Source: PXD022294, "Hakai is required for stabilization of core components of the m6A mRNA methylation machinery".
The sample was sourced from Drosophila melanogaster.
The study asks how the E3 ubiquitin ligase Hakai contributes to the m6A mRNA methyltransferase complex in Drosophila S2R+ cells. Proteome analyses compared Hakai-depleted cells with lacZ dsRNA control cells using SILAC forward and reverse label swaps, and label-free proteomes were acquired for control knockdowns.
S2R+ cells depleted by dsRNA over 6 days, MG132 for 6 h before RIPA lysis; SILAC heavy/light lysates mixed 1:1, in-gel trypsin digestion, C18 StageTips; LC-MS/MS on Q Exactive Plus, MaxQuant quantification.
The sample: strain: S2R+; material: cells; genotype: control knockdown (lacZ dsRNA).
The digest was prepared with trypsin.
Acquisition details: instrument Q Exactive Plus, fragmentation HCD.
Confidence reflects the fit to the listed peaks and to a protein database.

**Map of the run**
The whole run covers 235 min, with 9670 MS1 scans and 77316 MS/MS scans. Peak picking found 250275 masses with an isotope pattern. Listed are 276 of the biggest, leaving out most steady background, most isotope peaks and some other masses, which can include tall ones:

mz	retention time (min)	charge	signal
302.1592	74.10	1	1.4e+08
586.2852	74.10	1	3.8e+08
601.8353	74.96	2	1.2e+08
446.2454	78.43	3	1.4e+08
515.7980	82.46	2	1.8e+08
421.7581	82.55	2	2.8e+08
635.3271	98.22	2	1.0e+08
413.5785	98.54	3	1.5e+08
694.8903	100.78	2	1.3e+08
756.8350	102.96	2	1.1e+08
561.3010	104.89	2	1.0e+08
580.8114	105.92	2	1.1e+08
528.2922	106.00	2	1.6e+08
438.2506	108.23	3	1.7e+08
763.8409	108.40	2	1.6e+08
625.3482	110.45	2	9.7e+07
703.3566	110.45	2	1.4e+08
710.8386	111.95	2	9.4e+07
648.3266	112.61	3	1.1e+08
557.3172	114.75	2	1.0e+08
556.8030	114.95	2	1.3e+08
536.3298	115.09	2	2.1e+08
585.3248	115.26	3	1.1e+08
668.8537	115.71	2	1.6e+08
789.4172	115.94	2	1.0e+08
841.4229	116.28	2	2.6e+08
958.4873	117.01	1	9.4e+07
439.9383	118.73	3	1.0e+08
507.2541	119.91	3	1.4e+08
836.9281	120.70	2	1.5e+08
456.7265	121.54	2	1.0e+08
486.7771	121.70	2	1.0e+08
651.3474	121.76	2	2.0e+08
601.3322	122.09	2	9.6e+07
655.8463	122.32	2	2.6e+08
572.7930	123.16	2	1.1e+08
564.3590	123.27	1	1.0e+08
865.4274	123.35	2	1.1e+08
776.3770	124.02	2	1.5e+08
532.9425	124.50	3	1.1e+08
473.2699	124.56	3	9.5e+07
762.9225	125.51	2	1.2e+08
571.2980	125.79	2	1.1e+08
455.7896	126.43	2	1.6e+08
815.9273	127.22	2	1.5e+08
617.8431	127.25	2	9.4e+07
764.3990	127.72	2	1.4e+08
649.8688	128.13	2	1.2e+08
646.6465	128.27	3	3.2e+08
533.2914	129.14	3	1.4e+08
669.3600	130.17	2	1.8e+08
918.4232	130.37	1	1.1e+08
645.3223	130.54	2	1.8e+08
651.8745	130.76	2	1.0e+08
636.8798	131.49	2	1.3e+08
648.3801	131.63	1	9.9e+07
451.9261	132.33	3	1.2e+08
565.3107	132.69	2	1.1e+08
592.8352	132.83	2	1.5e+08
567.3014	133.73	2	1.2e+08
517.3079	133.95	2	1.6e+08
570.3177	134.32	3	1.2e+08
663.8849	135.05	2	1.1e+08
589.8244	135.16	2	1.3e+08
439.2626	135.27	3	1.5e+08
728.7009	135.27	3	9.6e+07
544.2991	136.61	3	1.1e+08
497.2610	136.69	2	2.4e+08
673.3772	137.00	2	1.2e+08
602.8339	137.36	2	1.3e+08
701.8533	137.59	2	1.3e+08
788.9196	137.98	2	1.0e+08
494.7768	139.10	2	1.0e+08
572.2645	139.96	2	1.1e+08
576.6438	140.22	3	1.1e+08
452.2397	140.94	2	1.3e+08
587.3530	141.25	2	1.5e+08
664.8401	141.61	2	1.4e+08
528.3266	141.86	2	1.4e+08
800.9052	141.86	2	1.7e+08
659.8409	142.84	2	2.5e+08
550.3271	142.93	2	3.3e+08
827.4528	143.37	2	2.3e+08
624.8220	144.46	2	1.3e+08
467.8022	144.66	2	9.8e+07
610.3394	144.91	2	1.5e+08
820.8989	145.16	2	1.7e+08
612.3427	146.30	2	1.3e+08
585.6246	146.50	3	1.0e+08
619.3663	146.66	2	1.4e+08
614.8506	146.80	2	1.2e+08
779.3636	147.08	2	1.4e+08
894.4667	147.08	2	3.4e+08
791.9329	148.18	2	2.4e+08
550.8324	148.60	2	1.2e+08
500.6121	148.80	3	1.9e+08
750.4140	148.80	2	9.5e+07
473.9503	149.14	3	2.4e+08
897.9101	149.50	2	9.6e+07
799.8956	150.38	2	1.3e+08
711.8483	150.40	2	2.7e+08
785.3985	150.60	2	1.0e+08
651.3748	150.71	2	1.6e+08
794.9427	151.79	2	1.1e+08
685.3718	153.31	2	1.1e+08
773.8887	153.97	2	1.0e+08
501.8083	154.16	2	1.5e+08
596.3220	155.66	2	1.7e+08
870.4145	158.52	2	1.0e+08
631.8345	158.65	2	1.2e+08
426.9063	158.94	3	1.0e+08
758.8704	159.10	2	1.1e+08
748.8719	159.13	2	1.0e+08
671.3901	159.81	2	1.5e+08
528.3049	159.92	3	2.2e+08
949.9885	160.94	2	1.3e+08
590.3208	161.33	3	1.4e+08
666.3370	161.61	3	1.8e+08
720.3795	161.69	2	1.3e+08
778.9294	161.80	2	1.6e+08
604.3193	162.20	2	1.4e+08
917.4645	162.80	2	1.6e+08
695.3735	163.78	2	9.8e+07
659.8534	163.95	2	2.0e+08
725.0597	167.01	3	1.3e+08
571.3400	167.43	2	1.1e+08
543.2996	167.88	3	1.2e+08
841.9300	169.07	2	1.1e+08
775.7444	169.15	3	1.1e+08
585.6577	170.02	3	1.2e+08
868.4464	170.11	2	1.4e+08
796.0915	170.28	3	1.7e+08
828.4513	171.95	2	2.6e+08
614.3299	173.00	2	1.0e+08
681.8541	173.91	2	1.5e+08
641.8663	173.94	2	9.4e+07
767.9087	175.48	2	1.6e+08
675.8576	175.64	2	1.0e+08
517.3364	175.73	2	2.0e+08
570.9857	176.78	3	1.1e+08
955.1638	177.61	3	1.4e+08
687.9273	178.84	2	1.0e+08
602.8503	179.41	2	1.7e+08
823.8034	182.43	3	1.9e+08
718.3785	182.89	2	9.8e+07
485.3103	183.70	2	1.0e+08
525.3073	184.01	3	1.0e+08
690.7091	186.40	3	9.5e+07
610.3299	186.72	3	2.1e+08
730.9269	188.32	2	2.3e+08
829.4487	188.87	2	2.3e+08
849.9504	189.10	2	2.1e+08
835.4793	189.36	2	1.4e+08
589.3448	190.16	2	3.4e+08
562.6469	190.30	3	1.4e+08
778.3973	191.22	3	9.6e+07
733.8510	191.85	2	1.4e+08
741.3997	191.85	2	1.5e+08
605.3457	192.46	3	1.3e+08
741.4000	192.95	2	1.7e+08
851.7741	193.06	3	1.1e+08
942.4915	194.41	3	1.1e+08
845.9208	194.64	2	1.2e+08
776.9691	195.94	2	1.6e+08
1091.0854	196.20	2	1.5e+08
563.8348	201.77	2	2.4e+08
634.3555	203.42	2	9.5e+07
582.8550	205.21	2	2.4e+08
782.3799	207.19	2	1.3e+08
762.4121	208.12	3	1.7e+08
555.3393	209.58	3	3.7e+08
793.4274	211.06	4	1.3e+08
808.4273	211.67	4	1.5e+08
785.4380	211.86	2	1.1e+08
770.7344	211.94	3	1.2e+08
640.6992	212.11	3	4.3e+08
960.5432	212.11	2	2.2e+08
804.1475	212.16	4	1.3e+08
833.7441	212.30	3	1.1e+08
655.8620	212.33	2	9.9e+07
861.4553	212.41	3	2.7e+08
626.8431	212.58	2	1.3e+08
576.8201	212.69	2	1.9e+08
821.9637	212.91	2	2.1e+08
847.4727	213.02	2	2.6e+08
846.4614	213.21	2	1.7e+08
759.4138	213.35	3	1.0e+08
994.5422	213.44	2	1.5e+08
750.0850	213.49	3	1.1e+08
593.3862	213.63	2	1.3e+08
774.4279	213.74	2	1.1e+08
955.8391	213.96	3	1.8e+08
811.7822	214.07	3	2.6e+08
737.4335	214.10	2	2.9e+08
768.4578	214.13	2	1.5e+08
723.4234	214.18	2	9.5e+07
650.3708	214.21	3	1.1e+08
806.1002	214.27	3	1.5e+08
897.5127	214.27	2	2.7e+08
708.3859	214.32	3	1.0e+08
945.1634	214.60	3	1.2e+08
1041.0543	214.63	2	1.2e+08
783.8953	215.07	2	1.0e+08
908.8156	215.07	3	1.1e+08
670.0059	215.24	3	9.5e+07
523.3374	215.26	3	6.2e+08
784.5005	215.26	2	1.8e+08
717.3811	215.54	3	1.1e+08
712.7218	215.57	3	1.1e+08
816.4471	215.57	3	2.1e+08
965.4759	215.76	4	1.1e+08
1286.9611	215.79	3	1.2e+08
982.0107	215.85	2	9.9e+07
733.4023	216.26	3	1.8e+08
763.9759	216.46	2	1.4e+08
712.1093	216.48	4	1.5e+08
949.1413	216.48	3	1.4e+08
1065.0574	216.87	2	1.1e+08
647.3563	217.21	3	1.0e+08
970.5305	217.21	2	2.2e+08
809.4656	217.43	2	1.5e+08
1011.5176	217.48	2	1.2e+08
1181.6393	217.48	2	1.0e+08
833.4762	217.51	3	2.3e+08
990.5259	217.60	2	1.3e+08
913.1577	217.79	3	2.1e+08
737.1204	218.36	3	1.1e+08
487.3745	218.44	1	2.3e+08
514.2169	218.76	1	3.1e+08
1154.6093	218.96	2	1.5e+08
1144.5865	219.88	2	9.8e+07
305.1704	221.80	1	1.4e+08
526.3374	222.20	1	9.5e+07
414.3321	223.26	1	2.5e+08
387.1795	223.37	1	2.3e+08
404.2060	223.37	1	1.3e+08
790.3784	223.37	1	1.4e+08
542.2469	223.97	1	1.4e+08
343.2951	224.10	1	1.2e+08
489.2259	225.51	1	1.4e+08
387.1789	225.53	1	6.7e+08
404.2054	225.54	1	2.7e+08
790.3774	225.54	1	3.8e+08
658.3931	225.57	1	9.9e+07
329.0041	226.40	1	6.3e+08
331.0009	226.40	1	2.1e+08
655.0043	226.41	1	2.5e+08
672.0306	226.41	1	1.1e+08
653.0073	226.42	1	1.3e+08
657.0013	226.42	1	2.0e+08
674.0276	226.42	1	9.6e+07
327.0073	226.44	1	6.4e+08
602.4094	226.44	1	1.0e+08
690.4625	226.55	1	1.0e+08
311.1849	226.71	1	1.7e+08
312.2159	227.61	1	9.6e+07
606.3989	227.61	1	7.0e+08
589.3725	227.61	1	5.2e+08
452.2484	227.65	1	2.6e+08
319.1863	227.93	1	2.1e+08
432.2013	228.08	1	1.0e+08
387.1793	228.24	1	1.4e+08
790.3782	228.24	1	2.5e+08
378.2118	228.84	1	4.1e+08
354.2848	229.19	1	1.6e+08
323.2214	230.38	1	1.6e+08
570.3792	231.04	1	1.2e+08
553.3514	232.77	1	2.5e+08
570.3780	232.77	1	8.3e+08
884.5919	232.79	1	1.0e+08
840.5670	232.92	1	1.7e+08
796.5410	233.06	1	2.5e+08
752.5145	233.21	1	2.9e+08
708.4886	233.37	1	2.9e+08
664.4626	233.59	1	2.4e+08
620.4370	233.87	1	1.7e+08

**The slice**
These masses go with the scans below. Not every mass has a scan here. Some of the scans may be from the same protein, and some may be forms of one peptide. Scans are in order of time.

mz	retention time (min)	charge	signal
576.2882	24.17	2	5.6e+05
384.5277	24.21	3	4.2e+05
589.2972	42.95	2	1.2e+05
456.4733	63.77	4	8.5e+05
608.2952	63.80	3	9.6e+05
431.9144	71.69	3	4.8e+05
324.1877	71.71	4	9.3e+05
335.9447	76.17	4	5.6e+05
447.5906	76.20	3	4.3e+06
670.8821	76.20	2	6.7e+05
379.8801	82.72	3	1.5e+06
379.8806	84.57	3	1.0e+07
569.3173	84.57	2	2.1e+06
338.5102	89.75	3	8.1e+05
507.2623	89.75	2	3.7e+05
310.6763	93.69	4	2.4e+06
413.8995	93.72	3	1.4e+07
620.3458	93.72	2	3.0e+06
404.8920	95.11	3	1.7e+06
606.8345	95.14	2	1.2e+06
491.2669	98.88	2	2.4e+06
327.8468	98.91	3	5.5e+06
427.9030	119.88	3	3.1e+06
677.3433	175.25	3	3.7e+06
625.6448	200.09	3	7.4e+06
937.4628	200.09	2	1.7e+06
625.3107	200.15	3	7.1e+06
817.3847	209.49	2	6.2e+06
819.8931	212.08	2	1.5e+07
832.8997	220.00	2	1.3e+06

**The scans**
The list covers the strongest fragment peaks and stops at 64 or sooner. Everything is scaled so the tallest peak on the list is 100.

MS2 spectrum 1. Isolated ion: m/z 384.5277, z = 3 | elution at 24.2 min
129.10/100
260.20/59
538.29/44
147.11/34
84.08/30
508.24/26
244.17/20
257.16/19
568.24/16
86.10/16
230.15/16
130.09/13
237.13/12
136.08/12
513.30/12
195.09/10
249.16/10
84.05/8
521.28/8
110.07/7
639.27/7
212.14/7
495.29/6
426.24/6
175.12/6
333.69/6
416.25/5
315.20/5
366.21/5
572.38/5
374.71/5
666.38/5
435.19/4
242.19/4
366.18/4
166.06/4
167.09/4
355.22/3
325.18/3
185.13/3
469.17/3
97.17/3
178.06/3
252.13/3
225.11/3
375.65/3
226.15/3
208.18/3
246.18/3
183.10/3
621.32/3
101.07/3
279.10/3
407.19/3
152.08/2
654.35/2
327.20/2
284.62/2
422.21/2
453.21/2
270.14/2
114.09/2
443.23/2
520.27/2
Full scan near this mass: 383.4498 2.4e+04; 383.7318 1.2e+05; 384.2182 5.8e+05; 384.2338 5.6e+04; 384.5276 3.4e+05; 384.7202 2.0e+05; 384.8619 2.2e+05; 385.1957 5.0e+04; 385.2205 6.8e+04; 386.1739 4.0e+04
Assigned peaks: y1 +K at 147.11, y2 +P at 244.17, y3 +A at 315.20, y4 +T at 416.25, y5 +P at 513.30, y5^2 at 257.16, b2 +VH at 237.13, b3 +E at 366.18, b4 +S at 453.21, b5 +D at 568.24, b5^2 at 284.62, b6 +A at 639.27, y1-H2O at 129.10, y1-NH3 at 130.09, y2-H2O at 226.15, y5-H2O at 495.29, int. APT-H2O at 252.13, int. APT at 270.14, int. HESD at 469.17, immonium E-H2O at 84.05, immonium K-NH3 at 84.08, immonium H at 110.07
Plausible peptides: {"VHESDAPTAPK": 0.99}
Protein: leucine--tRNA ligase (LeuRS, Q8MRF8)

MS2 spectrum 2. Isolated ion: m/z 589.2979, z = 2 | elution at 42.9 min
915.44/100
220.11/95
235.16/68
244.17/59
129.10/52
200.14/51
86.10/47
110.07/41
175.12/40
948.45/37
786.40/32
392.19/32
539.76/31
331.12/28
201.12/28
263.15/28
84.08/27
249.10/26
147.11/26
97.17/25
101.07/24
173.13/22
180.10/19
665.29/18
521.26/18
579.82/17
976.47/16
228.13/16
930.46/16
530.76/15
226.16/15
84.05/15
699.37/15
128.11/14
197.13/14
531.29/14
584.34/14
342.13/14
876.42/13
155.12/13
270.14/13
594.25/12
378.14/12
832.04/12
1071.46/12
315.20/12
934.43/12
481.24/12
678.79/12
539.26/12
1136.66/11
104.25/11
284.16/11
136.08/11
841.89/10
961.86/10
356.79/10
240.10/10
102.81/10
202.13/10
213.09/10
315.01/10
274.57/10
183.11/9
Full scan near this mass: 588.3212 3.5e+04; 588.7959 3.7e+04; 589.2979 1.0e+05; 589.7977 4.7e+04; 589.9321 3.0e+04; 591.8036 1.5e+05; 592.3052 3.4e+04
Against scan 1, this peptide measures about 26.02 Da heavier. The peaks in common include scan 1's y1, y2 and y3. Shifted by that mass: that scan's b2 to 263.15, b3 to 392.19, b5 to 594.25, b6 to 665.29.
Assigned peaks: y1 +K at 147.11, y2 +P at 244.17, y3 +A at 315.20, y6 +APT at 584.34, y7 +D at 699.37, y8 +S at 786.40, y9 +E at 915.44, b2 +[Delta:H(2)C(2)]-VH at 263.15, b3 +E at 392.19, b5 +SD at 594.25, b6 +A at 665.29, b9 +PTA at 934.43, y1-H2O at 129.10, y2-H2O at 226.16, y6-NH3^2 at 284.16, a2 at 235.16, int. APT at 270.14, immonium E-H2O at 84.05, immonium K-NH3 at 84.08, immonium H at 110.07
Plausible peptides: {"[Delta:H(2)C(2)]-VHESDAPTAPK": 0.75}
Protein: leucine--tRNA ligase (LeuRS, Q8MRF8), if the peptide is right

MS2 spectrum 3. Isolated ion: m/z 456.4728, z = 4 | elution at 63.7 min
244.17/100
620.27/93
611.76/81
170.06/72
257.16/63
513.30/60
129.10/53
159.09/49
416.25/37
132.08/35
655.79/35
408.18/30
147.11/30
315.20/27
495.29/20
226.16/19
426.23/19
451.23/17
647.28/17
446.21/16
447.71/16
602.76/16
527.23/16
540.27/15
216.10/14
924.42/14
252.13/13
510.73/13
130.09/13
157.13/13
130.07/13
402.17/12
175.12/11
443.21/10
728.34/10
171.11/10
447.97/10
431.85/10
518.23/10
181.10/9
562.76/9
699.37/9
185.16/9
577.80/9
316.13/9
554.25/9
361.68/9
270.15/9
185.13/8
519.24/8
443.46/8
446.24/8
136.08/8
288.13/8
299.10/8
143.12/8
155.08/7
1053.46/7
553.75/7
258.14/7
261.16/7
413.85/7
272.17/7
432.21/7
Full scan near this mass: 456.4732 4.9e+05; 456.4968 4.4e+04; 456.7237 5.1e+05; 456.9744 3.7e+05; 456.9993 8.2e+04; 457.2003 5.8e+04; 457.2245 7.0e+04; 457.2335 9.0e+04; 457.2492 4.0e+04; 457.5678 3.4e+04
Compared with scan 1, this peptide measures about 671.30 Da heavier. Shared peaks include that scan's y1, y2, y3, y4, y5 and y5^2. Moved by the same mass, divided by the ion's charge: that scan's b5^2 to 620.27 (b10^2 here).
Assigned peaks: y1 +K at 147.11, y2 +P at 244.17, y3 +A at 315.20, y4 +T at 416.25, y5 +P at 513.30, y5^2 at 257.16, y7 +DA at 699.37, b2 +WE at 316.13, b8^2 at 519.24, b9^2 +S at 562.76, b10^2 +D at 620.27, b10^3 at 413.85, b11^2 +A at 655.79, y1-H2O at 129.10, y1-NH3 at 130.09, y2-H2O at 226.16, y5-H2O at 495.29, b7-NH3^2 at 446.21, b8-NH3^2 at 510.73, b9-H2O^2 at 553.75, b9-NH3^2 at 554.25, b10-NH3^2 at 611.76, b11-NH3^2 at 647.28, a2 at 288.13, int. APT-H2O at 252.13, int. APT at 270.15, immonium W at 159.09
Plausible peptides: {"WEAERVHESDAPTAPK": 0.99}
Protein: leucine--tRNA ligase (LeuRS, Q8MRF8)

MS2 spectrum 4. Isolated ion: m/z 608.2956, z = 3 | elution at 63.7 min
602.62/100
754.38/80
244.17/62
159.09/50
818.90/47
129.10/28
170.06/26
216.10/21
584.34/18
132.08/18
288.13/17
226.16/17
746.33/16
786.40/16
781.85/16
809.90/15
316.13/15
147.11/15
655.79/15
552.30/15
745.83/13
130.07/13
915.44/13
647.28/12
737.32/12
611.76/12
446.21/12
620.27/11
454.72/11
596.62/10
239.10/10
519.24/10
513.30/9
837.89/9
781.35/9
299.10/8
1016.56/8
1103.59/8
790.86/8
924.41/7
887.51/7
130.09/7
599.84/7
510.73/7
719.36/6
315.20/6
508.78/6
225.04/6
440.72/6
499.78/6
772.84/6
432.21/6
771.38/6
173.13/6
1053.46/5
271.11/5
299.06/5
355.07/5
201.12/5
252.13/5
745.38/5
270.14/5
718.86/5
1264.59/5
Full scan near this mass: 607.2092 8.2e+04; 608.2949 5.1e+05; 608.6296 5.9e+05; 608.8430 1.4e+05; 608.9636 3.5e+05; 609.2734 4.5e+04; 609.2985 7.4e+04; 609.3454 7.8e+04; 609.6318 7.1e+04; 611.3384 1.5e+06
The same neutral mass as scan 3, at another charge and at about the same time. The peaks in common include that scan's b2, b8^2, b10^2, b11^2, y1, y2, y3 and y5.
Assigned peaks: y1 +K at 147.11, y2 +P at 244.17, y3 +A at 315.20, y5 +PT at 513.30, y6 +A at 584.34, y8 +SD at 786.40, y9 +E at 915.44, y13^2 at 718.86, y14^2 +A at 754.38, y15^2 +E at 818.90, b2 +WE at 316.13, b6 at 771.38, b7^2 +H at 454.72, b8^2 +E at 519.24, b10^2 +SD at 620.27, b11^2 +A at 655.79, y1-H2O at 129.10, y1-NH3 at 130.09, y2-H2O at 226.16, y14-H2O^2 at 745.38, y15-H2O^2 at 809.90, b7-NH3^2 at 446.21, b8-NH3^2 at 510.73, b10-NH3^2 at 611.76, b11-NH3^2 at 647.28, b13-H2O^2 at 745.83, b13-NH3^2 at 746.33, b14-H2O^2 at 781.35, b14-NH3^2 at 781.85, a2 at 288.13, parent-NH3^3 at 602.62, int. APT-H2O at 252.13, int. APT at 270.14, immonium W at 159.09, y13^2+i at 719.36
Plausible peptides: {"WEAERVHESDAPTAPK": 0.99}
Protein: leucine--tRNA ligase (LeuRS, Q8MRF8)

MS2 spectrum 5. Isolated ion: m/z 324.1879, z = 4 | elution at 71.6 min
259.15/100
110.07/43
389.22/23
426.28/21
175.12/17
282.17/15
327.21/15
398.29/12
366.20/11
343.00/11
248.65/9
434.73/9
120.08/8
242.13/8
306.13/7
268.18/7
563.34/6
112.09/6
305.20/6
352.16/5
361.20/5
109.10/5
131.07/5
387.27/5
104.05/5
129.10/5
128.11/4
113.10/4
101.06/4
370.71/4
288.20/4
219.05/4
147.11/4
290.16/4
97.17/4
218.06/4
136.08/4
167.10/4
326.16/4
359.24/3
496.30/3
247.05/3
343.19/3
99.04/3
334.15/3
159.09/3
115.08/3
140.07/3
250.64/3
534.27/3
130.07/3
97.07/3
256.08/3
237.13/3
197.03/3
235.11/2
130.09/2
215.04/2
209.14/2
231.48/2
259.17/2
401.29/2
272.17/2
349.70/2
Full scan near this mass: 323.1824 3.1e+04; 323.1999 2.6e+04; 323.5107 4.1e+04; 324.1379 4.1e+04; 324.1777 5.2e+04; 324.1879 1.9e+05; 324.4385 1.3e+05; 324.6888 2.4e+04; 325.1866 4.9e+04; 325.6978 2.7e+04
Assigned peaks: y1 +R at 175.12, y3^2 +WR at 259.15, y5^2 +VD at 366.20, y6^2 +H at 434.73, y6^3 at 290.16, b3 +RIG at 327.21, b4 +V at 426.28, b5 +H at 563.34, b5^2 at 282.17, b7^2 +VD at 389.22, y3-NH3^2 at 250.64, a4 at 398.29, int. VH-CO at 209.14, int. VH at 237.13, int. WR at 343.19, int. HVD at 352.16, immonium H at 110.07, immonium R-NH3 at 112.09, immonium W at 159.09
Plausible peptides: {"RIGVHVDWRR": 0.99}
Protein: leucine--tRNA ligase (LeuRS, Q8MRF8)

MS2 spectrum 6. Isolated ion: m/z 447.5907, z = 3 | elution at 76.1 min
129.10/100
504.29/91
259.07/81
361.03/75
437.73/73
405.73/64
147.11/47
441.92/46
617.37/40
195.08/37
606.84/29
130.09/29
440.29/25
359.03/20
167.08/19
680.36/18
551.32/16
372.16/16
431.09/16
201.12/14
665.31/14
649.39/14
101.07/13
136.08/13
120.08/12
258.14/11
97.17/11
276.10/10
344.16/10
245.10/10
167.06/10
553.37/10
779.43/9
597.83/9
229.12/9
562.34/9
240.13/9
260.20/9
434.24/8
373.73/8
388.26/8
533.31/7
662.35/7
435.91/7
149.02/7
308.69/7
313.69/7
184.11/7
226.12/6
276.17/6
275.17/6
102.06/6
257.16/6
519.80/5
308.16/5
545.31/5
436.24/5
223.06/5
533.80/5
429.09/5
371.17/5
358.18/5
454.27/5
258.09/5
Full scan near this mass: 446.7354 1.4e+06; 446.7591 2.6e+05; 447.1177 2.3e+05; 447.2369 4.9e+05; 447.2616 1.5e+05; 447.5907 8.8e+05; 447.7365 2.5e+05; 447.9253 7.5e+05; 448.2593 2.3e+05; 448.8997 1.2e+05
Assigned peaks: y1 +K at 147.11, y2 +Q at 275.17, y3 +L at 388.26, y4 +Y at 551.32, y5 +E at 680.36, y6 +V at 779.43, y7^2 +K at 454.27, y10^2 +GTF at 606.84, b4 at 434.24, b5 +K at 562.34, b9^2 at 533.80, b10^2 +Q at 597.83, y1-H2O at 129.10, y1-NH3 at 130.09, y2-H2O at 257.16, y2-NH3 at 258.14, y4-H2O at 533.31, y5-H2O at 662.35, b5-NH3 at 545.31, parent-NH3^3 at 441.92, int. FKVE at 504.29, immonium Q at 101.07, immonium E at 102.06, immonium F at 120.08, immonium Y at 136.08
Plausible peptides: {"KGTFKVEYLQK": 0.99}
Protein: leucine--tRNA ligase (LeuRS, Q8MRF8)

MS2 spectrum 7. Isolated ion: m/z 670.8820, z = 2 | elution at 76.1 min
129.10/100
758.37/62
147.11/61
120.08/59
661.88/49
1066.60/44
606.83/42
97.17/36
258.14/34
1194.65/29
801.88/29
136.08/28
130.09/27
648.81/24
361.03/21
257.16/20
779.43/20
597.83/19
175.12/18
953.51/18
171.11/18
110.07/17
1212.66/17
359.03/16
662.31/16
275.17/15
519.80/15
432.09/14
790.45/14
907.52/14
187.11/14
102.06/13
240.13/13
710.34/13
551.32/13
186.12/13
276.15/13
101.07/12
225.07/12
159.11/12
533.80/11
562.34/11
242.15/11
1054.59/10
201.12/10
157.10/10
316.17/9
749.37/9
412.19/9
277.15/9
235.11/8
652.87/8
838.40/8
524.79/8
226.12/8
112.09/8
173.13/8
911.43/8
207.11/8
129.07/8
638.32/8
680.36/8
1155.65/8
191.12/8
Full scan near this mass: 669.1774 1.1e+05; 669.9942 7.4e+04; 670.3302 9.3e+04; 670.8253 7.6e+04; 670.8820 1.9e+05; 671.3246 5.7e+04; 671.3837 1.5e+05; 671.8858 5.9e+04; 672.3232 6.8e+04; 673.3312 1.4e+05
Same neutral mass as scan 6, in a different charge state and at about the same time. Recurring here: scan 6's b9^2, b10^2, y1, y2, y4, y5, y6 and y10^2.
Assigned peaks: y1 +K at 147.11, y2 +Q at 275.17, y4 +YL at 551.32, y5 +E at 680.36, y6 +V at 779.43, y7 +K at 907.52, y8 +F at 1054.59, y9 +T at 1155.65, y10 +G at 1212.66, y10^2 at 606.83, b2 +KG at 186.12, b5 +TFK at 562.34, b7 +VE at 790.45, b8 +Y at 953.51, b9 +L at 1066.60, b9^2 at 533.80, b10 +Q at 1194.65, b10^2 at 597.83, y1-H2O at 129.10, y1-NH3 at 130.09, y2-H2O at 257.16, y2-NH3 at 258.14, b9-H2O^2 at 524.79, parent-H2O^2 at 661.88, int. LQ at 242.15, int. YL at 277.15, immonium Q at 101.07, immonium E at 102.06, immonium F at 120.08, immonium Y at 136.08
Plausible peptides: {"KGTFKVEYLQK": 0.99}
Protein: leucine--tRNA ligase (LeuRS, Q8MRF8)

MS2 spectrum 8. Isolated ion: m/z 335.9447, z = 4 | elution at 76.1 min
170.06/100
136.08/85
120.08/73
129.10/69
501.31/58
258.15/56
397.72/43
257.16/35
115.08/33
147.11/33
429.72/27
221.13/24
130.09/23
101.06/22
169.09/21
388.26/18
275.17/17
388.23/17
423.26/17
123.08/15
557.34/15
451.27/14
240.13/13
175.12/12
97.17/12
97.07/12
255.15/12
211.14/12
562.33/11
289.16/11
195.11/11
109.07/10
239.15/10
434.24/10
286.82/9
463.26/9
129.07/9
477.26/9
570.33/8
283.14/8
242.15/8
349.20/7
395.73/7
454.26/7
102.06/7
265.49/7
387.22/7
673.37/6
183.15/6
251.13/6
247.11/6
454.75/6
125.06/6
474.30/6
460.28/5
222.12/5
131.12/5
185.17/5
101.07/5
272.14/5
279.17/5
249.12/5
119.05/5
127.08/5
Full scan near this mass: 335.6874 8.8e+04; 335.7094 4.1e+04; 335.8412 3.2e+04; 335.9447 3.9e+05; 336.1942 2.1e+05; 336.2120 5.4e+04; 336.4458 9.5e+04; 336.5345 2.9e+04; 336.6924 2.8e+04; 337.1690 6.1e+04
Same neutral mass as scan 7, in a different charge state and at about the same time. Recurring here: that scan's b5, y1 and y2.
Assigned peaks: y1 +K at 147.11, y2 +Q at 275.17, y3 +L at 388.26, b4 at 434.24, b5 +K at 562.33, b7^2 +VE at 395.73, b8^2 +Y at 477.26, y1-H2O at 129.10, y1-NH3 at 130.09, y2-H2O at 257.16, y2-NH3 at 258.15, b7-NH3^2 at 387.22, immonium Q at 101.07, immonium E at 102.06, immonium F at 120.08, immonium Y at 136.08
Plausible peptides: {"KGTFKVEYLQK": 0.99}
Protein: leucine--tRNA ligase (LeuRS, Q8MRF8)

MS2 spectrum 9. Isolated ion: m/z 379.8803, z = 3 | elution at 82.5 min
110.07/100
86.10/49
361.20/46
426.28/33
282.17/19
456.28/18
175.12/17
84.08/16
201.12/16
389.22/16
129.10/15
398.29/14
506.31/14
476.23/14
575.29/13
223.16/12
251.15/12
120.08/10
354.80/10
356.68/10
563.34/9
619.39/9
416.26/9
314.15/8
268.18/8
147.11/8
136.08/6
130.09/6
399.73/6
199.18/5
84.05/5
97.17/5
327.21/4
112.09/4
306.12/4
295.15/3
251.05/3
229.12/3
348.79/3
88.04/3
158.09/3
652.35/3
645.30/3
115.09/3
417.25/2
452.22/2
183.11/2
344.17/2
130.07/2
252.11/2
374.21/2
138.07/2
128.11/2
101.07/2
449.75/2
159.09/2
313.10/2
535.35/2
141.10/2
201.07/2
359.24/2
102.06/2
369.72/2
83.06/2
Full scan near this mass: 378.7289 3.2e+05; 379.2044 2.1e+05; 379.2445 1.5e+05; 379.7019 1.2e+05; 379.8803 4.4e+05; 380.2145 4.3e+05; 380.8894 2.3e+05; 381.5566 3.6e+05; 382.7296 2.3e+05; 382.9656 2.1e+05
Against scan 5, the neutral mass is about 156.10 Da lighter. The peaks in common include that scan's b3, b4, b5, b5^2, b7^2 and y1. Moved by the same mass, divided by the ion's charge: that scan's y6^2 to 356.68 (y5^2 here).
Assigned peaks: y1 +R at 175.12, y2 +W at 361.20, y3 +D at 476.23, y4 +V at 575.29, y5^2 +H at 356.68, b3 +RIG at 327.21, b4 +V at 426.28, b5 +H at 563.34, b5^2 at 282.17, b7^2 +VD at 389.22, y1-NH3 at 158.09, y2-NH3 at 344.17, a4 at 398.29, a5 at 535.35, parent-NH3^3 at 374.21, immonium L/I at 86.10, immonium D at 88.04, immonium H at 110.07, immonium R-NH3 at 112.09, immonium W at 159.09
Plausible peptides: {"RIGVHVDWR": 0.99}
Protein: leucine--tRNA ligase (LeuRS, Q8MRF8)

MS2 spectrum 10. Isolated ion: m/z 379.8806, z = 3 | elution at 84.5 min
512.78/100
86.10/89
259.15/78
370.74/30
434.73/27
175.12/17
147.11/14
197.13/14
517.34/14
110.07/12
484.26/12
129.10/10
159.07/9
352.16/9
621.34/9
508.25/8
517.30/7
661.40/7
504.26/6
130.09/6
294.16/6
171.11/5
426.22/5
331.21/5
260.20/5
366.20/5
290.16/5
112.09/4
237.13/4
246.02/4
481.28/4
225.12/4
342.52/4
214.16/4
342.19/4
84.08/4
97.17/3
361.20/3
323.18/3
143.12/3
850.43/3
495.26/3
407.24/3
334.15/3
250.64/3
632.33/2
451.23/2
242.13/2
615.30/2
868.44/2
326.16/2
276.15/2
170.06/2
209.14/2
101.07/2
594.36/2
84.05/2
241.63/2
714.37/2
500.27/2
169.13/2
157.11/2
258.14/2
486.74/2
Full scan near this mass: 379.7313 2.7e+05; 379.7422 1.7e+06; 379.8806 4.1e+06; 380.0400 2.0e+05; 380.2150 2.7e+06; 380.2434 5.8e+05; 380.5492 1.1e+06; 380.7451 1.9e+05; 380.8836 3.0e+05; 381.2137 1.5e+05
Relative to scan 5, this peptide measures about 156.10 Da lighter. Shared peaks include that scan's y1, y3^2, y5^2, y6^2 and y6^3. Moved by the same mass: that scan's b3 to 171.11 (b2 here), b5 to 407.24 (b4 here).
Assigned peaks: y1 +R at 175.12, y3 +WR at 517.30, y3^2 at 259.15, y4 +D at 632.33, y5^2 +V at 366.20, y6^2 +H at 434.73, y6^3 at 290.16, y7^2 +V at 484.26, y7^3 at 323.18, y8^2 +G at 512.78, y8^3 at 342.19, b2 +IG at 171.11, b4 +VH at 407.24, b6 +VD at 621.34, y1-H2O at 157.11, y3-NH3 at 500.27, y3-NH3^2 at 250.64, y4-NH3 at 615.30, y5-NH3 at 714.37, y6-NH3^2 at 426.22, y8-NH3^2 at 504.26, a2 at 143.12, int. VH-CO at 209.14, int. VH at 237.13, int. GVH at 294.16, int. HVD at 352.16, int. VHVD at 451.23, immonium L/I at 86.10, immonium H at 110.07, immonium R-NH3 at 112.09, y8^3+i at 342.52
Plausible peptides: {"IGVHVDWRR": 0.99}
Protein: leucine--tRNA ligase (LeuRS, Q8MRF8)

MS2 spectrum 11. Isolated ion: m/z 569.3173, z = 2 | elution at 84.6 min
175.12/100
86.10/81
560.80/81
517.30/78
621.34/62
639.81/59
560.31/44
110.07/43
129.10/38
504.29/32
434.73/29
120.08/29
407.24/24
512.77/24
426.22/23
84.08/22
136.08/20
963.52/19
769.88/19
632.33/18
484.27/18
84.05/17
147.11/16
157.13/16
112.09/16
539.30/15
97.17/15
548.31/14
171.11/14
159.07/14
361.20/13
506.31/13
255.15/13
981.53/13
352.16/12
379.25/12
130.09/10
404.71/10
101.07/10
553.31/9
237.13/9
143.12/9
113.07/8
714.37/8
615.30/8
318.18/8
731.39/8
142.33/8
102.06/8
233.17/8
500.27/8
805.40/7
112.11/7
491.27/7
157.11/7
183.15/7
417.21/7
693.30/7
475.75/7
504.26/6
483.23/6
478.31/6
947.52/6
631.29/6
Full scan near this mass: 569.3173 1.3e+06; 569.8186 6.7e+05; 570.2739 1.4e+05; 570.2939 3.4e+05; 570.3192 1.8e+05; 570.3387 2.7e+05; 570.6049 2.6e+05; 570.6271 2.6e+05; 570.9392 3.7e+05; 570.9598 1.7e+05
Same neutral mass as scan 10, at another charge and at about the same time. Recurring here: that scan's b4, b6, y1, y3, y4, y6^2, y7^2 and y8^2.
Assigned peaks: y1 +R at 175.12, y3 +WR at 517.30, y4 +D at 632.33, y5 +V at 731.39, y6^2 +H at 434.73, y7^2 +V at 484.27, y8^2 +G at 512.77, b2 +IG at 171.11, b4 +VH at 407.24, b5 +V at 506.31, b6 +D at 621.34, b8 +WR at 963.52, y1-H2O at 157.11, y3-NH3 at 500.27, y4-NH3 at 615.30, y5-NH3 at 714.37, y6-NH3^2 at 426.22, y7-NH3^2 at 475.75, y8-NH3^2 at 504.26, a2 at 143.12, a4 at 379.25, a5 at 478.31, parent-H2O^2 at 560.31, parent-NH3^2 at 560.80, int. VH at 237.13, int. HVD at 352.16, immonium L/I at 86.10, immonium H at 110.07, immonium R-NH3 at 112.09
Plausible peptides: {"IGVHVDWRR": 0.99}
Protein: leucine--tRNA ligase (LeuRS, Q8MRF8)

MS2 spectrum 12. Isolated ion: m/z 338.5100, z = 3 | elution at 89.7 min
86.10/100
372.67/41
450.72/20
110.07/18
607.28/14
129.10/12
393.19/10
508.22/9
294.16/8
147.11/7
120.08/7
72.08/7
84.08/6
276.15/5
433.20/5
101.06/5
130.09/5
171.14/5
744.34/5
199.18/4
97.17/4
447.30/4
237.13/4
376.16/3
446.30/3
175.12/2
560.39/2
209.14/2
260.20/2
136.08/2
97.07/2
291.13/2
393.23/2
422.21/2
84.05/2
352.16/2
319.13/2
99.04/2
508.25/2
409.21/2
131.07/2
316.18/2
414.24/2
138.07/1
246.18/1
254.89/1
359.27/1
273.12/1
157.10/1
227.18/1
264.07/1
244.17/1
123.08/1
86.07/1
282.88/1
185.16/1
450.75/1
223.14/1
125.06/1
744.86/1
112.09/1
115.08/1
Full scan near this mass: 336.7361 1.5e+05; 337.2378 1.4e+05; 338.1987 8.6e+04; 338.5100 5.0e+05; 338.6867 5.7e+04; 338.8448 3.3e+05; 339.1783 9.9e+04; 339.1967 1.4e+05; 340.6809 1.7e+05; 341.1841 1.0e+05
Relative to scan 10, this peptide measures about 124.11 Da lighter. Recurring here: that scan's y1. Shifted by that mass, divided by the ion's charge: that scan's y3 to 393.19 (y2 here), y4 to 508.22 (y3 here), y6^2 to 372.67 (y5^2 here), y7^2 to 422.21 (y6^2 here), y8^2 to 450.72 (y7^2 here).
Assigned peaks: y1 +R at 175.12, y2 +W[Dioxidation] at 393.19, y3 +D at 508.22, y4 +V at 607.28, y5 +H at 744.34, y5^2 at 372.67, y6^2 +V at 422.21, y7^2 +G at 450.72, y2-NH3 at 376.16, int. GV-CO at 129.10, int. GV at 157.10, int. VH-CO at 209.14, int. VH at 237.13, int. GVH at 294.16, int. HVD at 352.16, int. GVHV at 393.23, immonium V at 72.08, immonium L/I at 86.10, immonium H at 110.07, immonium R-NH3 at 112.09
Plausible peptides: {"IGVHVDW[Dioxidation]R": 0.90}
Protein: leucine--tRNA ligase (LeuRS, Q8MRF8)

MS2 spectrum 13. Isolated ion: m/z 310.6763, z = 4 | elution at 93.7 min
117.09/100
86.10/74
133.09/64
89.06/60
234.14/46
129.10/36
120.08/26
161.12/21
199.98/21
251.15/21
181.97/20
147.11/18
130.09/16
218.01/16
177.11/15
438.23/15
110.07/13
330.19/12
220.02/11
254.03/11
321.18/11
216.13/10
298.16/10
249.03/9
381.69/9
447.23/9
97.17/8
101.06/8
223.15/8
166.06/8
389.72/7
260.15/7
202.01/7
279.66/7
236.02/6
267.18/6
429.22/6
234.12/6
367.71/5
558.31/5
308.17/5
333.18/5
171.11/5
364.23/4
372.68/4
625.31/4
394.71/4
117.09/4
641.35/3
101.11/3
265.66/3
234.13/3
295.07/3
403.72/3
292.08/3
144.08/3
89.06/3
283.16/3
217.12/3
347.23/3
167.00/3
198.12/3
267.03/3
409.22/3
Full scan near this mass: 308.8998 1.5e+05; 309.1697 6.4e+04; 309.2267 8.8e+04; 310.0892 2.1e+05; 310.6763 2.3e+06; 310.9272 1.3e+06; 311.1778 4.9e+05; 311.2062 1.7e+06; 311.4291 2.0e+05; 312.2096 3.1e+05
Assigned peaks: y1 +K at 147.11, y2 +S at 234.14, y3 +L at 347.23, b2 +LH at 251.15, b3 +L at 364.23, b5 +GH at 558.31, b5^2 at 279.66, b6^2 +T at 330.19, b7^2 +F at 403.72, b8^2 +S at 447.23, y1-H2O at 129.10, y1-NH3 at 130.09, y2-H2O at 216.13, y2-NH3 at 217.12, y6-NH3^2 at 333.18, b6-H2O at 641.35, b6-H2O^2 at 321.18, b7-H2O^2 at 394.71, b8-H2O^2 at 438.23, a2 at 223.15, int. HLG at 308.17, int. LGHT at 409.22, immonium L/I at 86.10, immonium K at 101.11, immonium H at 110.07, immonium F at 120.08
Plausible peptides: {"LHLGHTFSLSK": 0.99}
Protein: leucine--tRNA ligase (LeuRS, Q8MRF8)

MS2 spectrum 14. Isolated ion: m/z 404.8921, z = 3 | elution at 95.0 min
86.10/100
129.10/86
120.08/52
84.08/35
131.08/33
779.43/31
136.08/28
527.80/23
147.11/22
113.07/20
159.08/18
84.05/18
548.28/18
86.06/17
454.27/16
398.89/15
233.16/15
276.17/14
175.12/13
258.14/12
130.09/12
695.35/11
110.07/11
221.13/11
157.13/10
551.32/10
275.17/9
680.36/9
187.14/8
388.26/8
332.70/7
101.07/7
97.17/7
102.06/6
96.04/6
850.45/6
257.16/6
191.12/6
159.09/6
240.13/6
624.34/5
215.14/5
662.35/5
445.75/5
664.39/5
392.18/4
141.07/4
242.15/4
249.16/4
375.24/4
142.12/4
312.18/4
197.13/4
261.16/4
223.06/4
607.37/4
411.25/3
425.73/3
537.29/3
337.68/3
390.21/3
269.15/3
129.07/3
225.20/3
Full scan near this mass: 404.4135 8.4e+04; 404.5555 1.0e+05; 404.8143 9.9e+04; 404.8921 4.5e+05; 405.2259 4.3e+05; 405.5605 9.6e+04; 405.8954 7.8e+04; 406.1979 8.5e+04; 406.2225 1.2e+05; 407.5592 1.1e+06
Compared with scan 7, the neutral mass is about 128.09 Da lighter. Recurring here: that scan's y1, y2, y4, y5 and y6. Shifted by that mass: scan 7's b7 to 662.35 (b6 here).
Assigned peaks: y1 +K at 147.11, y2 +Q at 275.17, y3 +L at 388.26, y4 +Y at 551.32, y5 +E at 680.36, y6 +V at 779.43, y7^2 +K at 454.27, y8^2 +F at 527.80, b2 +GT at 159.08, b6 at 662.35, y1-H2O at 129.10, y1-NH3 at 130.09, y2-H2O at 257.16, y2-NH3 at 258.14, y7-NH3^2 at 445.75, b2-H2O at 141.07, a2 at 131.08, parent-H2O^3 at 398.89, int. LQ at 242.15, int. FK at 276.17, int. FKV at 375.24, int. VEY at 392.18, immonium E-H2O at 84.05, immonium K-NH3 at 84.08, immonium L/I at 86.10, immonium Q at 101.07, immonium E at 102.06, immonium F at 120.08, immonium Y at 136.08
Plausible peptides: {"GTFKVEYLQK": 0.99}
Protein: leucine--tRNA ligase (LeuRS, Q8MRF8)

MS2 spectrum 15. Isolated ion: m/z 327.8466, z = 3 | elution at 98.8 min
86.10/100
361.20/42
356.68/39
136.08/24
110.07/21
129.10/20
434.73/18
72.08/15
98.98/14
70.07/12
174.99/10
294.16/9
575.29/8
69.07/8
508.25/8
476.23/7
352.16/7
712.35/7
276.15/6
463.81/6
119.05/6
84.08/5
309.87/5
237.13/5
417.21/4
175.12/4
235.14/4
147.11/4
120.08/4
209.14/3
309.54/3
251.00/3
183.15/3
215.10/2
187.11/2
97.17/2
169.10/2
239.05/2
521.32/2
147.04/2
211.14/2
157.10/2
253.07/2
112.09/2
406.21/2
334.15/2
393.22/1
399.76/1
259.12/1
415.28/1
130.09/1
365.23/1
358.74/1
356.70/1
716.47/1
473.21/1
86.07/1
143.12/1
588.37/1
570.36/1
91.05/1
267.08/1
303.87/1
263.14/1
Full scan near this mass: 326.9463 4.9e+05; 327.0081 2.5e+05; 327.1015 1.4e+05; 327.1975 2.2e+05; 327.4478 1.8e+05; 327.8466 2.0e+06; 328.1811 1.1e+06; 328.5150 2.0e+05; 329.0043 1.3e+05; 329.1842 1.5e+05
Relative to scan 12, the neutral mass is about 31.99 Da lighter. The peaks in common include scan 12's y1. Moved by the same mass, divided by the ion's charge: that scan's y2 to 361.20, y3 to 476.23, y4 to 575.29, y5 to 712.35, y5^2 to 356.68.
Assigned peaks: y1 +R at 175.12, y2 +W at 361.20, y3 +D at 476.23, y4 +V at 575.29, y5 +H at 712.35, y5^2 at 356.68, y6^2 +V at 406.21, y7^2 +G at 434.73, a2 at 143.12, int. GV-CO at 129.10, int. GV at 157.10, int. VD-CO at 187.11, int. VH-CO at 209.14, int. VD at 215.10, int. VH at 237.13, int. GVH at 294.16, int. HVD at 352.16, int. GVHV at 393.22, immonium V at 72.08, immonium L/I at 86.10, immonium H at 110.07, immonium R-NH3 at 112.09
Plausible peptides: {"IGVHVDWR": 0.99}
Protein: leucine--tRNA ligase (LeuRS, Q8MRF8)

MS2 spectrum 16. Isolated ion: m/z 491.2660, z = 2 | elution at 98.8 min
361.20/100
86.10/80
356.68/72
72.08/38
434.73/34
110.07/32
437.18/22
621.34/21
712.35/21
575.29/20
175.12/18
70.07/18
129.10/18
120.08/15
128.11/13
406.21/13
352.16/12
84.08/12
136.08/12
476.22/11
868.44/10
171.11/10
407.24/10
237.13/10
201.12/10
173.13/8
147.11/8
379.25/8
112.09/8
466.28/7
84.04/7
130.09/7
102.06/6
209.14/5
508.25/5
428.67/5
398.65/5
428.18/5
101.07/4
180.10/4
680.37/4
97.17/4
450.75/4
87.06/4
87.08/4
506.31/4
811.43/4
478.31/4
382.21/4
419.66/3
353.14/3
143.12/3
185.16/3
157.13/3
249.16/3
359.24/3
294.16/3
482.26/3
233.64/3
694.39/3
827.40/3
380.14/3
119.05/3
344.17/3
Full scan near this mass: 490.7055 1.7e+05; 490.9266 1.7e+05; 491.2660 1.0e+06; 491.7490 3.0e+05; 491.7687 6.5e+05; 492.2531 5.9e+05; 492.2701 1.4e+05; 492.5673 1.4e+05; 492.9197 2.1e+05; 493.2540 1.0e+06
The same neutral mass as scan 15, in a different charge state and at about the same time. The peaks in common include scan 15's y1, y2, y3, y4, y5, y5^2, y6^2 and y7^2.
Assigned peaks: y1 +R at 175.12, y2 +W at 361.20, y3 +D at 476.22, y4 +V at 575.29, y5 +H at 712.35, y5^2 at 356.68, y6 +V at 811.43, y6^2 at 406.21, y7 +G at 868.44, y7^2 at 434.73, b2 +IG at 171.11, b4 +VH at 407.24, b5 +V at 506.31, b6 +D at 621.34, y2-NH3 at 344.17, a2 at 143.12, a4 at 379.25, a5 at 478.31, parent-H2O^2 at 482.26, int. VH-CO at 209.14, int. VH at 237.13, int. GVH at 294.16, int. HVD at 352.16, immonium V at 72.08, immonium L/I at 86.10, immonium H at 110.07, immonium R-NH3 at 112.09
Plausible peptides: {"IGVHVDWR": 0.99}
Protein: leucine--tRNA ligase (LeuRS, Q8MRF8)

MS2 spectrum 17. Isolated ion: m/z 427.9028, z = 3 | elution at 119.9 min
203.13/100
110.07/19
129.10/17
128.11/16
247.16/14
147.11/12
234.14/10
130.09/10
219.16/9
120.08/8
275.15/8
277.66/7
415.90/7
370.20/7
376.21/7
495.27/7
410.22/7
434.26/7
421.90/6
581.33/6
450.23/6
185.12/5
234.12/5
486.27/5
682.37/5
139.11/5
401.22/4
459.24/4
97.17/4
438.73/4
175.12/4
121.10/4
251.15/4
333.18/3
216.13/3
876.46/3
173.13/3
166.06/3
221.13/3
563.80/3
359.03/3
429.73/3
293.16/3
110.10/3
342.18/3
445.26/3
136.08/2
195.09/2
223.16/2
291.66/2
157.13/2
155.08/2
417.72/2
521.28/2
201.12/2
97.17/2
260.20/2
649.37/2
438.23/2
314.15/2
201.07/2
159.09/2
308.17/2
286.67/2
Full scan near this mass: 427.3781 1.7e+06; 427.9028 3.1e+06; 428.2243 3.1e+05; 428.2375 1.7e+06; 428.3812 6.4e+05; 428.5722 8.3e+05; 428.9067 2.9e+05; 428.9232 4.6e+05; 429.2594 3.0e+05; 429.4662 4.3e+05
Compared with scan 13, this peptide measures about 42.01 Da heavier. Recurring here: that scan's y1 and y2. Moved by the same mass: scan 13's b2 to 293.16.
Assigned peaks: y1 +K at 147.11, y2 +S at 234.14, y4 +SL at 434.26, y5 +F at 581.33, y6 +T at 682.37, y7^2 +H at 410.22, y8 +G at 876.46, y8^2 at 438.73, y9^2 +L at 495.27, y10^2 +H at 563.80, y10^3 at 376.21, b2 +[Acetyl]-LH at 293.16, y1-H2O at 129.10, y1-NH3 at 130.09, y2-H2O at 216.13, y6-NH3^2 at 333.18, y7-H2O^2 at 401.22, y8-H2O^2 at 429.73, y9-H2O^2 at 486.27, b2-H2O at 275.15, b4-H2O at 445.26, b5-H2O^2 at 291.66, b6-H2O^2 at 342.18, b8-H2O^2 at 459.24, a1 at 128.11, parent-H2O^3 at 421.90, int. HLG at 308.17, immonium H at 110.07, immonium F at 120.08
Plausible peptides: {"[Acetyl]-LHLGHTFSLSK": 0.85}
Protein: leucine--tRNA ligase (LeuRS, Q8MRF8)

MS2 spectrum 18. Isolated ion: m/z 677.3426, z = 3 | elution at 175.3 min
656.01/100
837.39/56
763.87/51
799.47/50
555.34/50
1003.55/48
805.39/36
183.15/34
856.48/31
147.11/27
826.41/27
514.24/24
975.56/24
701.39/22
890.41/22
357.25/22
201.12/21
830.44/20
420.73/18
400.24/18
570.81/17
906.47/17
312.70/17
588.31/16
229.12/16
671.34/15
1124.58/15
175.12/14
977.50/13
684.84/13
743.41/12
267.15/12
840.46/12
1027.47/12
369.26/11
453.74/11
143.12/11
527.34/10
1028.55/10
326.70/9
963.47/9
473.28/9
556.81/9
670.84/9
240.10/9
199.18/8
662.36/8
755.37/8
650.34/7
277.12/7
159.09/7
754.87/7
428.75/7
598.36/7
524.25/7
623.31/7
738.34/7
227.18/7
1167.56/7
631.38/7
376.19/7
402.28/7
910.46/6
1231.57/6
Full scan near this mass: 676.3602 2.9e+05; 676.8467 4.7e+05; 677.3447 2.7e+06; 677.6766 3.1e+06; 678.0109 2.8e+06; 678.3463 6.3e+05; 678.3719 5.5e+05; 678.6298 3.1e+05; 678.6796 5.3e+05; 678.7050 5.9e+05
Assigned peaks: y1 +K at 147.11, y3 +PI at 357.25, y6 +TGM[Oxidation] at 662.36, y7 +C[Nethylmaleimide] at 890.41, y8 +H at 1027.47, y8^2 at 514.24, y10 +GF at 1231.57, y12^2 +PF at 738.34, b3 +RVL at 369.26, b4 +W at 555.34, b5^2 +P at 326.70, b6 +F at 799.47, b6^2 at 400.24, b7 +G at 856.48, b7^2 at 428.75, b8 +F at 1003.55, b9^2 +H at 570.81, b10^2 +C[Nethylmaleimide] at 684.84, b12^2 +TG at 763.87, b13^2 +M[Oxidation] at 837.39, y6-CH4SO at 598.36, y7-CH4SO at 826.41, y8-CH4SO at 963.47, y10-CH4SO at 1167.56, b12-H2O^2 at 754.87, a4 at 527.34, a8 at 975.56, parent-CH4SO^3 at 656.01, parent-H2O^3 at 671.34, immonium W at 159.09, b12-H2O^2+i at 755.37
Plausible peptides: {"RVLWPFGFHC[Nethylmaleimide]TGM[Oxidation]PIK": 0.99}
Protein: leucine--tRNA ligase (LeuRS, Q8MRF8)

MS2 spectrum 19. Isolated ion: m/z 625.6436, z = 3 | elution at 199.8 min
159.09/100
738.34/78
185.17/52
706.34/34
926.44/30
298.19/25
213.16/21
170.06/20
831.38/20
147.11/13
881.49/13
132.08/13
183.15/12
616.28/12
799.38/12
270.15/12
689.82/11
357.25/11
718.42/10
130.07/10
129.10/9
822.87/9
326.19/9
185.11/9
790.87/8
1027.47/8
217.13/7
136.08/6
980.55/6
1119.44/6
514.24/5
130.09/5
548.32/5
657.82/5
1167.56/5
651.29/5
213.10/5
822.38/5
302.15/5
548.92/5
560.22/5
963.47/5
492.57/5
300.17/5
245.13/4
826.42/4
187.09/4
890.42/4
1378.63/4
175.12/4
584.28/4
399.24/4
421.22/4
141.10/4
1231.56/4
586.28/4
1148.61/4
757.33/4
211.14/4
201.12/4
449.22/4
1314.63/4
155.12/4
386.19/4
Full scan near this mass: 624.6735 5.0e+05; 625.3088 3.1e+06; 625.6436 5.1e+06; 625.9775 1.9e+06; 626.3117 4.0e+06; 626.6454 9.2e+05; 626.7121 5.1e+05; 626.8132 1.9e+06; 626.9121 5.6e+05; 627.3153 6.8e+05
Assigned peaks: y1 +K at 147.11, y3 +PI at 357.25, y7 at 890.42, y8 +H at 1027.47, y8^2 at 514.24, y10 +GF at 1231.56, y10^2 at 616.28, y11 +F at 1378.63, y11^2 at 689.82, y12^2 +P at 738.34, y12^3 at 492.57, y13^2 +W at 831.38, b2 +VL at 213.16, b3 +W at 399.24, y1-H2O at 129.10, y1-NH3 at 130.09, y7-CH4SO at 826.42, y8-CH4SO at 963.47, y10-CH4SO at 1167.56, y10-CH4SO^2 at 584.28, y11-CH4SO at 1314.63, y11-CH4SO^2 at 657.82, y12-CH4SO^2 at 706.34, y13-CH4SO^2 at 799.38, y13-H2O^2 at 822.38, y13-NH3^2 at 822.87, a2 at 185.17, int. PI-CO at 183.15, int. PI at 211.14, int. PF-CO at 217.13, int. PF at 245.13, int. LW at 300.17, int. PFG at 302.15, int. PFGF at 449.22, int. PFGFH at 586.28, immonium W at 159.09
Plausible peptides: {"VLWPFGFHC[Nethylmaleimide]TGM[Oxidation]PIK via the M+1 peak": 0.99}
Protein: leucine--tRNA ligase (LeuRS, Q8MRF8)

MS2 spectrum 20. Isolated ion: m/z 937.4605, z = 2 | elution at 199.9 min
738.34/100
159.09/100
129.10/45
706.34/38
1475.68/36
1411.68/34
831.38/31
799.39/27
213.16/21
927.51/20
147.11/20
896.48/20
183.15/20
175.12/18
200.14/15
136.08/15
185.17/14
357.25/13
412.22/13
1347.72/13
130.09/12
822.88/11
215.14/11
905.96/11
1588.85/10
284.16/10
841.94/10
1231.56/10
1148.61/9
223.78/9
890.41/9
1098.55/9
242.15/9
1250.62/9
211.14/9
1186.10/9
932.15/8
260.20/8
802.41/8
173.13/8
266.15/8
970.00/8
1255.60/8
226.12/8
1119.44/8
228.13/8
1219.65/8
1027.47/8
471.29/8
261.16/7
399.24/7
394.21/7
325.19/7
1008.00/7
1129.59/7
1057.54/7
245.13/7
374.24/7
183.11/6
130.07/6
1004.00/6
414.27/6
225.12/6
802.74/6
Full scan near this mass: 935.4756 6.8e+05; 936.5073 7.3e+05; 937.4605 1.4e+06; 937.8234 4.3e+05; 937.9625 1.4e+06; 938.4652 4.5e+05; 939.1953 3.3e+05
Against scan 18, this peptide measures about 156.10 Da lighter. Shared peaks include scan 18's y1, y3, y7, y8, y10 and y12^2. Shifted by that mass: that scan's b3 to 213.16 (b2 here), b4 to 399.24 (b3 here).
Assigned peaks: y1 +K at 147.11, y2 +I at 260.20, y3 +P at 357.25, y7 at 890.41, y8 +H at 1027.47, y10 +GF at 1231.56, y12 +PF at 1475.68, y12^2 at 738.34, y13^2 +W at 831.38, b2 +VL at 213.16, b3 +W at 399.24, y1-H2O at 129.10, y1-NH3 at 130.09, y12-CH4SO at 1411.68, y12-CH4SO^2 at 706.34, y13-CH4SO^2 at 799.39, y13-NH3^2 at 822.88, a2 at 185.17, int. PI-CO at 183.15, int. PI at 211.14, int. PF at 245.13, immonium W at 159.09
Plausible peptides: {"VLWPFGFHC[Nethylmaleimide]TGM[Oxidation]PIK": 0.98}
Protein: leucine--tRNA ligase (LeuRS, Q8MRF8)

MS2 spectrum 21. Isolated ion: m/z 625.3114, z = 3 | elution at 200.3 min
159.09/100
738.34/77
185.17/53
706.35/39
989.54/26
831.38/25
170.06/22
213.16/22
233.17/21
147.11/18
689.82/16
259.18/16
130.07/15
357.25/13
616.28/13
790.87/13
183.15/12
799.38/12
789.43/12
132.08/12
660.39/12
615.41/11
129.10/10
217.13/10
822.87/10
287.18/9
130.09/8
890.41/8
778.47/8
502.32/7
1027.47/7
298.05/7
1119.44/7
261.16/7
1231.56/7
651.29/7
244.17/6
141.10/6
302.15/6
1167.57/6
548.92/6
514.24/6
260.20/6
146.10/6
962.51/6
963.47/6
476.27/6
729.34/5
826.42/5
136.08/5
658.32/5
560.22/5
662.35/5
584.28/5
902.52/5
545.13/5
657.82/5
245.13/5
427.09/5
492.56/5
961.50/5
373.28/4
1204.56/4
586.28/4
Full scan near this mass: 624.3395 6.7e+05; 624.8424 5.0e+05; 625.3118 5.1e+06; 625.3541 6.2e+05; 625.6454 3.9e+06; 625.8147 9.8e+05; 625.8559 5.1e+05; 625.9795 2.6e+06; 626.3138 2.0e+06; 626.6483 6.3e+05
Same neutral mass as scan 20, at another charge and at about the same time. Shared peaks include scan 20's y1, y2, y3, y7, y8, y10, y12^2 and y13^2.
Assigned peaks: y1 +K at 147.11, y2 +I at 260.20, y3 +P at 357.25, y6 +TGM[Oxidation] at 662.35, y7 +C[Nethylmaleimide] at 890.41, y8 +H at 1027.47, y8^2 at 514.24, y10 +GF at 1231.56, y10^2 at 616.28, y11^2 +F at 689.82, y12^2 +P at 738.34, y12^3 at 492.56, y13^2 +W at 831.38, b2 +VL at 213.16, y1-H2O at 129.10, y1-NH3 at 130.09, y7-CH4SO at 826.42, y8-CH4SO at 963.47, y10-CH4SO at 1167.57, y10-CH4SO^2 at 584.28, y11-CH4SO^2 at 657.82, y12-CH4SO^2 at 706.35, y12-H2O^2 at 729.34, y13-CH4SO^2 at 799.38, y13-NH3^2 at 822.87, a2 at 185.17, int. PF-CO at 217.13, int. PF at 245.13, int. PFG at 302.15, int. PFGFH at 586.28, immonium W at 159.09, y11-CH4SO^2+i at 658.32
Plausible peptides: {"VLWPFGFHC[Nethylmaleimide]TGM[Oxidation]PIK": 0.99}
Protein: leucine--tRNA ligase (LeuRS, Q8MRF8)

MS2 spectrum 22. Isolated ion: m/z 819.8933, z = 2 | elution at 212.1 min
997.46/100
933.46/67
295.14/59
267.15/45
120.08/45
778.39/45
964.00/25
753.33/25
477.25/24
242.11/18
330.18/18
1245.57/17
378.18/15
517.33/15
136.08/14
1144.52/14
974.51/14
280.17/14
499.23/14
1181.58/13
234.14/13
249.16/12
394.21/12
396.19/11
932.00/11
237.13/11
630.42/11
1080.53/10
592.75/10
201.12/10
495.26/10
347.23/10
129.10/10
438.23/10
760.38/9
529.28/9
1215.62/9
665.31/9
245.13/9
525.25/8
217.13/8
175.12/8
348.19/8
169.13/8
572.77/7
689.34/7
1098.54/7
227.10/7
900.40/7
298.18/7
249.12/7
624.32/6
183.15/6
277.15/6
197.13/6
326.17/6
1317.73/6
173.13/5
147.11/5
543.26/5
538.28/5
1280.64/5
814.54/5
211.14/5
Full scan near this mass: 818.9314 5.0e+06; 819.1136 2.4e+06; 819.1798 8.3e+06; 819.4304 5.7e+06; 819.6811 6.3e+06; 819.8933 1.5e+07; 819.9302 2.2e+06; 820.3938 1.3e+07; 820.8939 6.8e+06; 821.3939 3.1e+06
Assigned peaks: y1 +R at 175.12, y6 at 753.33, y7 +F at 900.40, y8 +P at 997.46, y8^2 at 499.23, y9 +F at 1144.52, y9^2 at 572.77, y10 +T at 1245.57, b2 +FF at 295.14, b3 +V at 394.21, b4 +T at 495.26, y6-CH4SO at 689.34, y8-CH4SO at 933.46, y9-CH4SO at 1080.53, y10-CH4SO at 1181.58, y11-CH4SO at 1280.64, b4-H2O at 477.25, b5-H2O at 624.32, a2 at 267.15, int. VT-CO at 173.13, int. VT at 201.12, int. FP-CO at 217.13, int. FP at 245.13, int. TF at 249.12, int. FVT-H2O at 330.18, int. FVT at 348.19, immonium F at 120.08, immonium Y at 136.08
Plausible peptides: {"FFVTFPFPYM[Oxidation]NGR": 0.99}
Protein: leucine--tRNA ligase (LeuRS, Q8MRF8)

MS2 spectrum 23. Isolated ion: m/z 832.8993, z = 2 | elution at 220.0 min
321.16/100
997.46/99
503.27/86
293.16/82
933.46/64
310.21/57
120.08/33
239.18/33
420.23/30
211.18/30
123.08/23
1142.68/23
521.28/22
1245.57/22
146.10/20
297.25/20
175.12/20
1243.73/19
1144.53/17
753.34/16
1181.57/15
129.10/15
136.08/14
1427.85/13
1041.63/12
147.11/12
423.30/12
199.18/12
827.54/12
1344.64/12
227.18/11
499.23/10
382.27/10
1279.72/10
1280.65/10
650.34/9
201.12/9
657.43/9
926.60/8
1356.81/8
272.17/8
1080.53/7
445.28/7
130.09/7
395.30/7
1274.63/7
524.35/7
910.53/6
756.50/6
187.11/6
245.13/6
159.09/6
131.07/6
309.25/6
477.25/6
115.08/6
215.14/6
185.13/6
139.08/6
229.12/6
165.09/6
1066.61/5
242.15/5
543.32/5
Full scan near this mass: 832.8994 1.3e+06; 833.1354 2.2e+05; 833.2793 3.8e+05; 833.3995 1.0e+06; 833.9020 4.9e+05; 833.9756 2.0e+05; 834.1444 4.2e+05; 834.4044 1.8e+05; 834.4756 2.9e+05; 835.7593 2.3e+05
Compared with scan 22, the neutral mass is about 26.01 Da heavier. Recurring here: scan 22's y1, y6, y8, y8^2, y9 and y10. Moved by the same mass: that scan's b2 to 321.16, b3 to 420.23, b4 to 521.28.
Assigned peaks: y1 +R at 175.12, y6 at 753.34, y8 +PF at 997.46, y8^2 at 499.23, y9 +F at 1144.53, y10 +T at 1245.57, y11 +V at 1344.64, b2 +[Delta:H(2)C(2)]-FF at 321.16, b3 +V at 420.23, b4 +T at 521.28, y8-CH4SO at 933.46, y9-CH4SO at 1080.53, y10-CH4SO at 1181.57, y11-CH4SO at 1280.65, b4-H2O at 503.27, b5-H2O at 650.34, a1 at 146.10, a2 at 293.16, int. VT at 201.12, int. FP at 245.13, immonium F at 120.08, immonium Y at 136.08
Plausible peptides: {"[Delta:H(2)C(2)]-FFVTFPFPYM[Oxidation]NGR": 0.80}
Protein: leucine--tRNA ligase (LeuRS, Q8MRF8), if the peptide is right

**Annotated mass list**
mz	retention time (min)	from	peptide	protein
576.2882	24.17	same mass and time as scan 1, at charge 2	VHESDAPTAPK	LeuRS
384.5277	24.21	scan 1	VHESDAPTAPK	LeuRS
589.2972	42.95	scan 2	[Delta:H(2)C(2)]-VHESDAPTAPK (uncertain)	LeuRS, if the peptide is right
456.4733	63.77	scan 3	WEAERVHESDAPTAPK	LeuRS
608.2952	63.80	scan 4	WEAERVHESDAPTAPK	LeuRS
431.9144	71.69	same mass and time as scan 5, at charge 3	RIGVHVDWRR	LeuRS
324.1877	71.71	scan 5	RIGVHVDWRR	LeuRS
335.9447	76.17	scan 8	KGTFKVEYLQK	LeuRS
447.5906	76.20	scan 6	KGTFKVEYLQK	LeuRS
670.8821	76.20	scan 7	KGTFKVEYLQK	LeuRS
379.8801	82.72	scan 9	RIGVHVDWR	LeuRS
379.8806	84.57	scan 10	IGVHVDWRR	LeuRS
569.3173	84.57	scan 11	IGVHVDWRR	LeuRS
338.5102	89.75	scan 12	IGVHVDW[Dioxidation]R	LeuRS
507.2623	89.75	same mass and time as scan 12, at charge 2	IGVHVDW[Dioxidation]R	LeuRS
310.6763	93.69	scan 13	LHLGHTFSLSK	LeuRS
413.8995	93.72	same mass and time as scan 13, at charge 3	LHLGHTFSLSK	LeuRS
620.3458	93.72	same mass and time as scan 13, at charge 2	LHLGHTFSLSK	LeuRS
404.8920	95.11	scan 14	GTFKVEYLQK	LeuRS
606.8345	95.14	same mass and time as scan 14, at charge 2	GTFKVEYLQK	LeuRS
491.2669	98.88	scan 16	IGVHVDWR	LeuRS
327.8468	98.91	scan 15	IGVHVDWR	LeuRS
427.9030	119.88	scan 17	[Acetyl]-LHLGHTFSLSK	LeuRS
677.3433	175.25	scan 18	RVLWPFGFHC[Nethylmaleimide]TGM[Oxidation]PIK	LeuRS
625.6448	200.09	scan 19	VLWPFGFHC[Nethylmaleimide]TGM[Oxidation]PIK via the M+1 peak	LeuRS
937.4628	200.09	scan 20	VLWPFGFHC[Nethylmaleimide]TGM[Oxidation]PIK	LeuRS
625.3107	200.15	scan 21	VLWPFGFHC[Nethylmaleimide]TGM[Oxidation]PIK	LeuRS
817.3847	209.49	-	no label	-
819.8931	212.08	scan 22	FFVTFPFPYM[Oxidation]NGR	LeuRS
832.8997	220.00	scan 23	[Delta:H(2)C(2)]-FFVTFPFPYM[Oxidation]NGR (uncertain)	LeuRS, if the peptide is right

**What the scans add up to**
- Scans 1, 3, 4, 5, 6, 7, 8, 9, 10, 11, 12, 13, 14, 15, 16, 17, 18, 19, 20, 21 and 22: 12 peptides of leucine--tRNA ligase (LeuRS, Q8MRF8). These scans cover residues 7-17, 26-41, 48-71, 85-100 and 195-204 of its 1182 residues. Scans 2 and 23 may belong here too.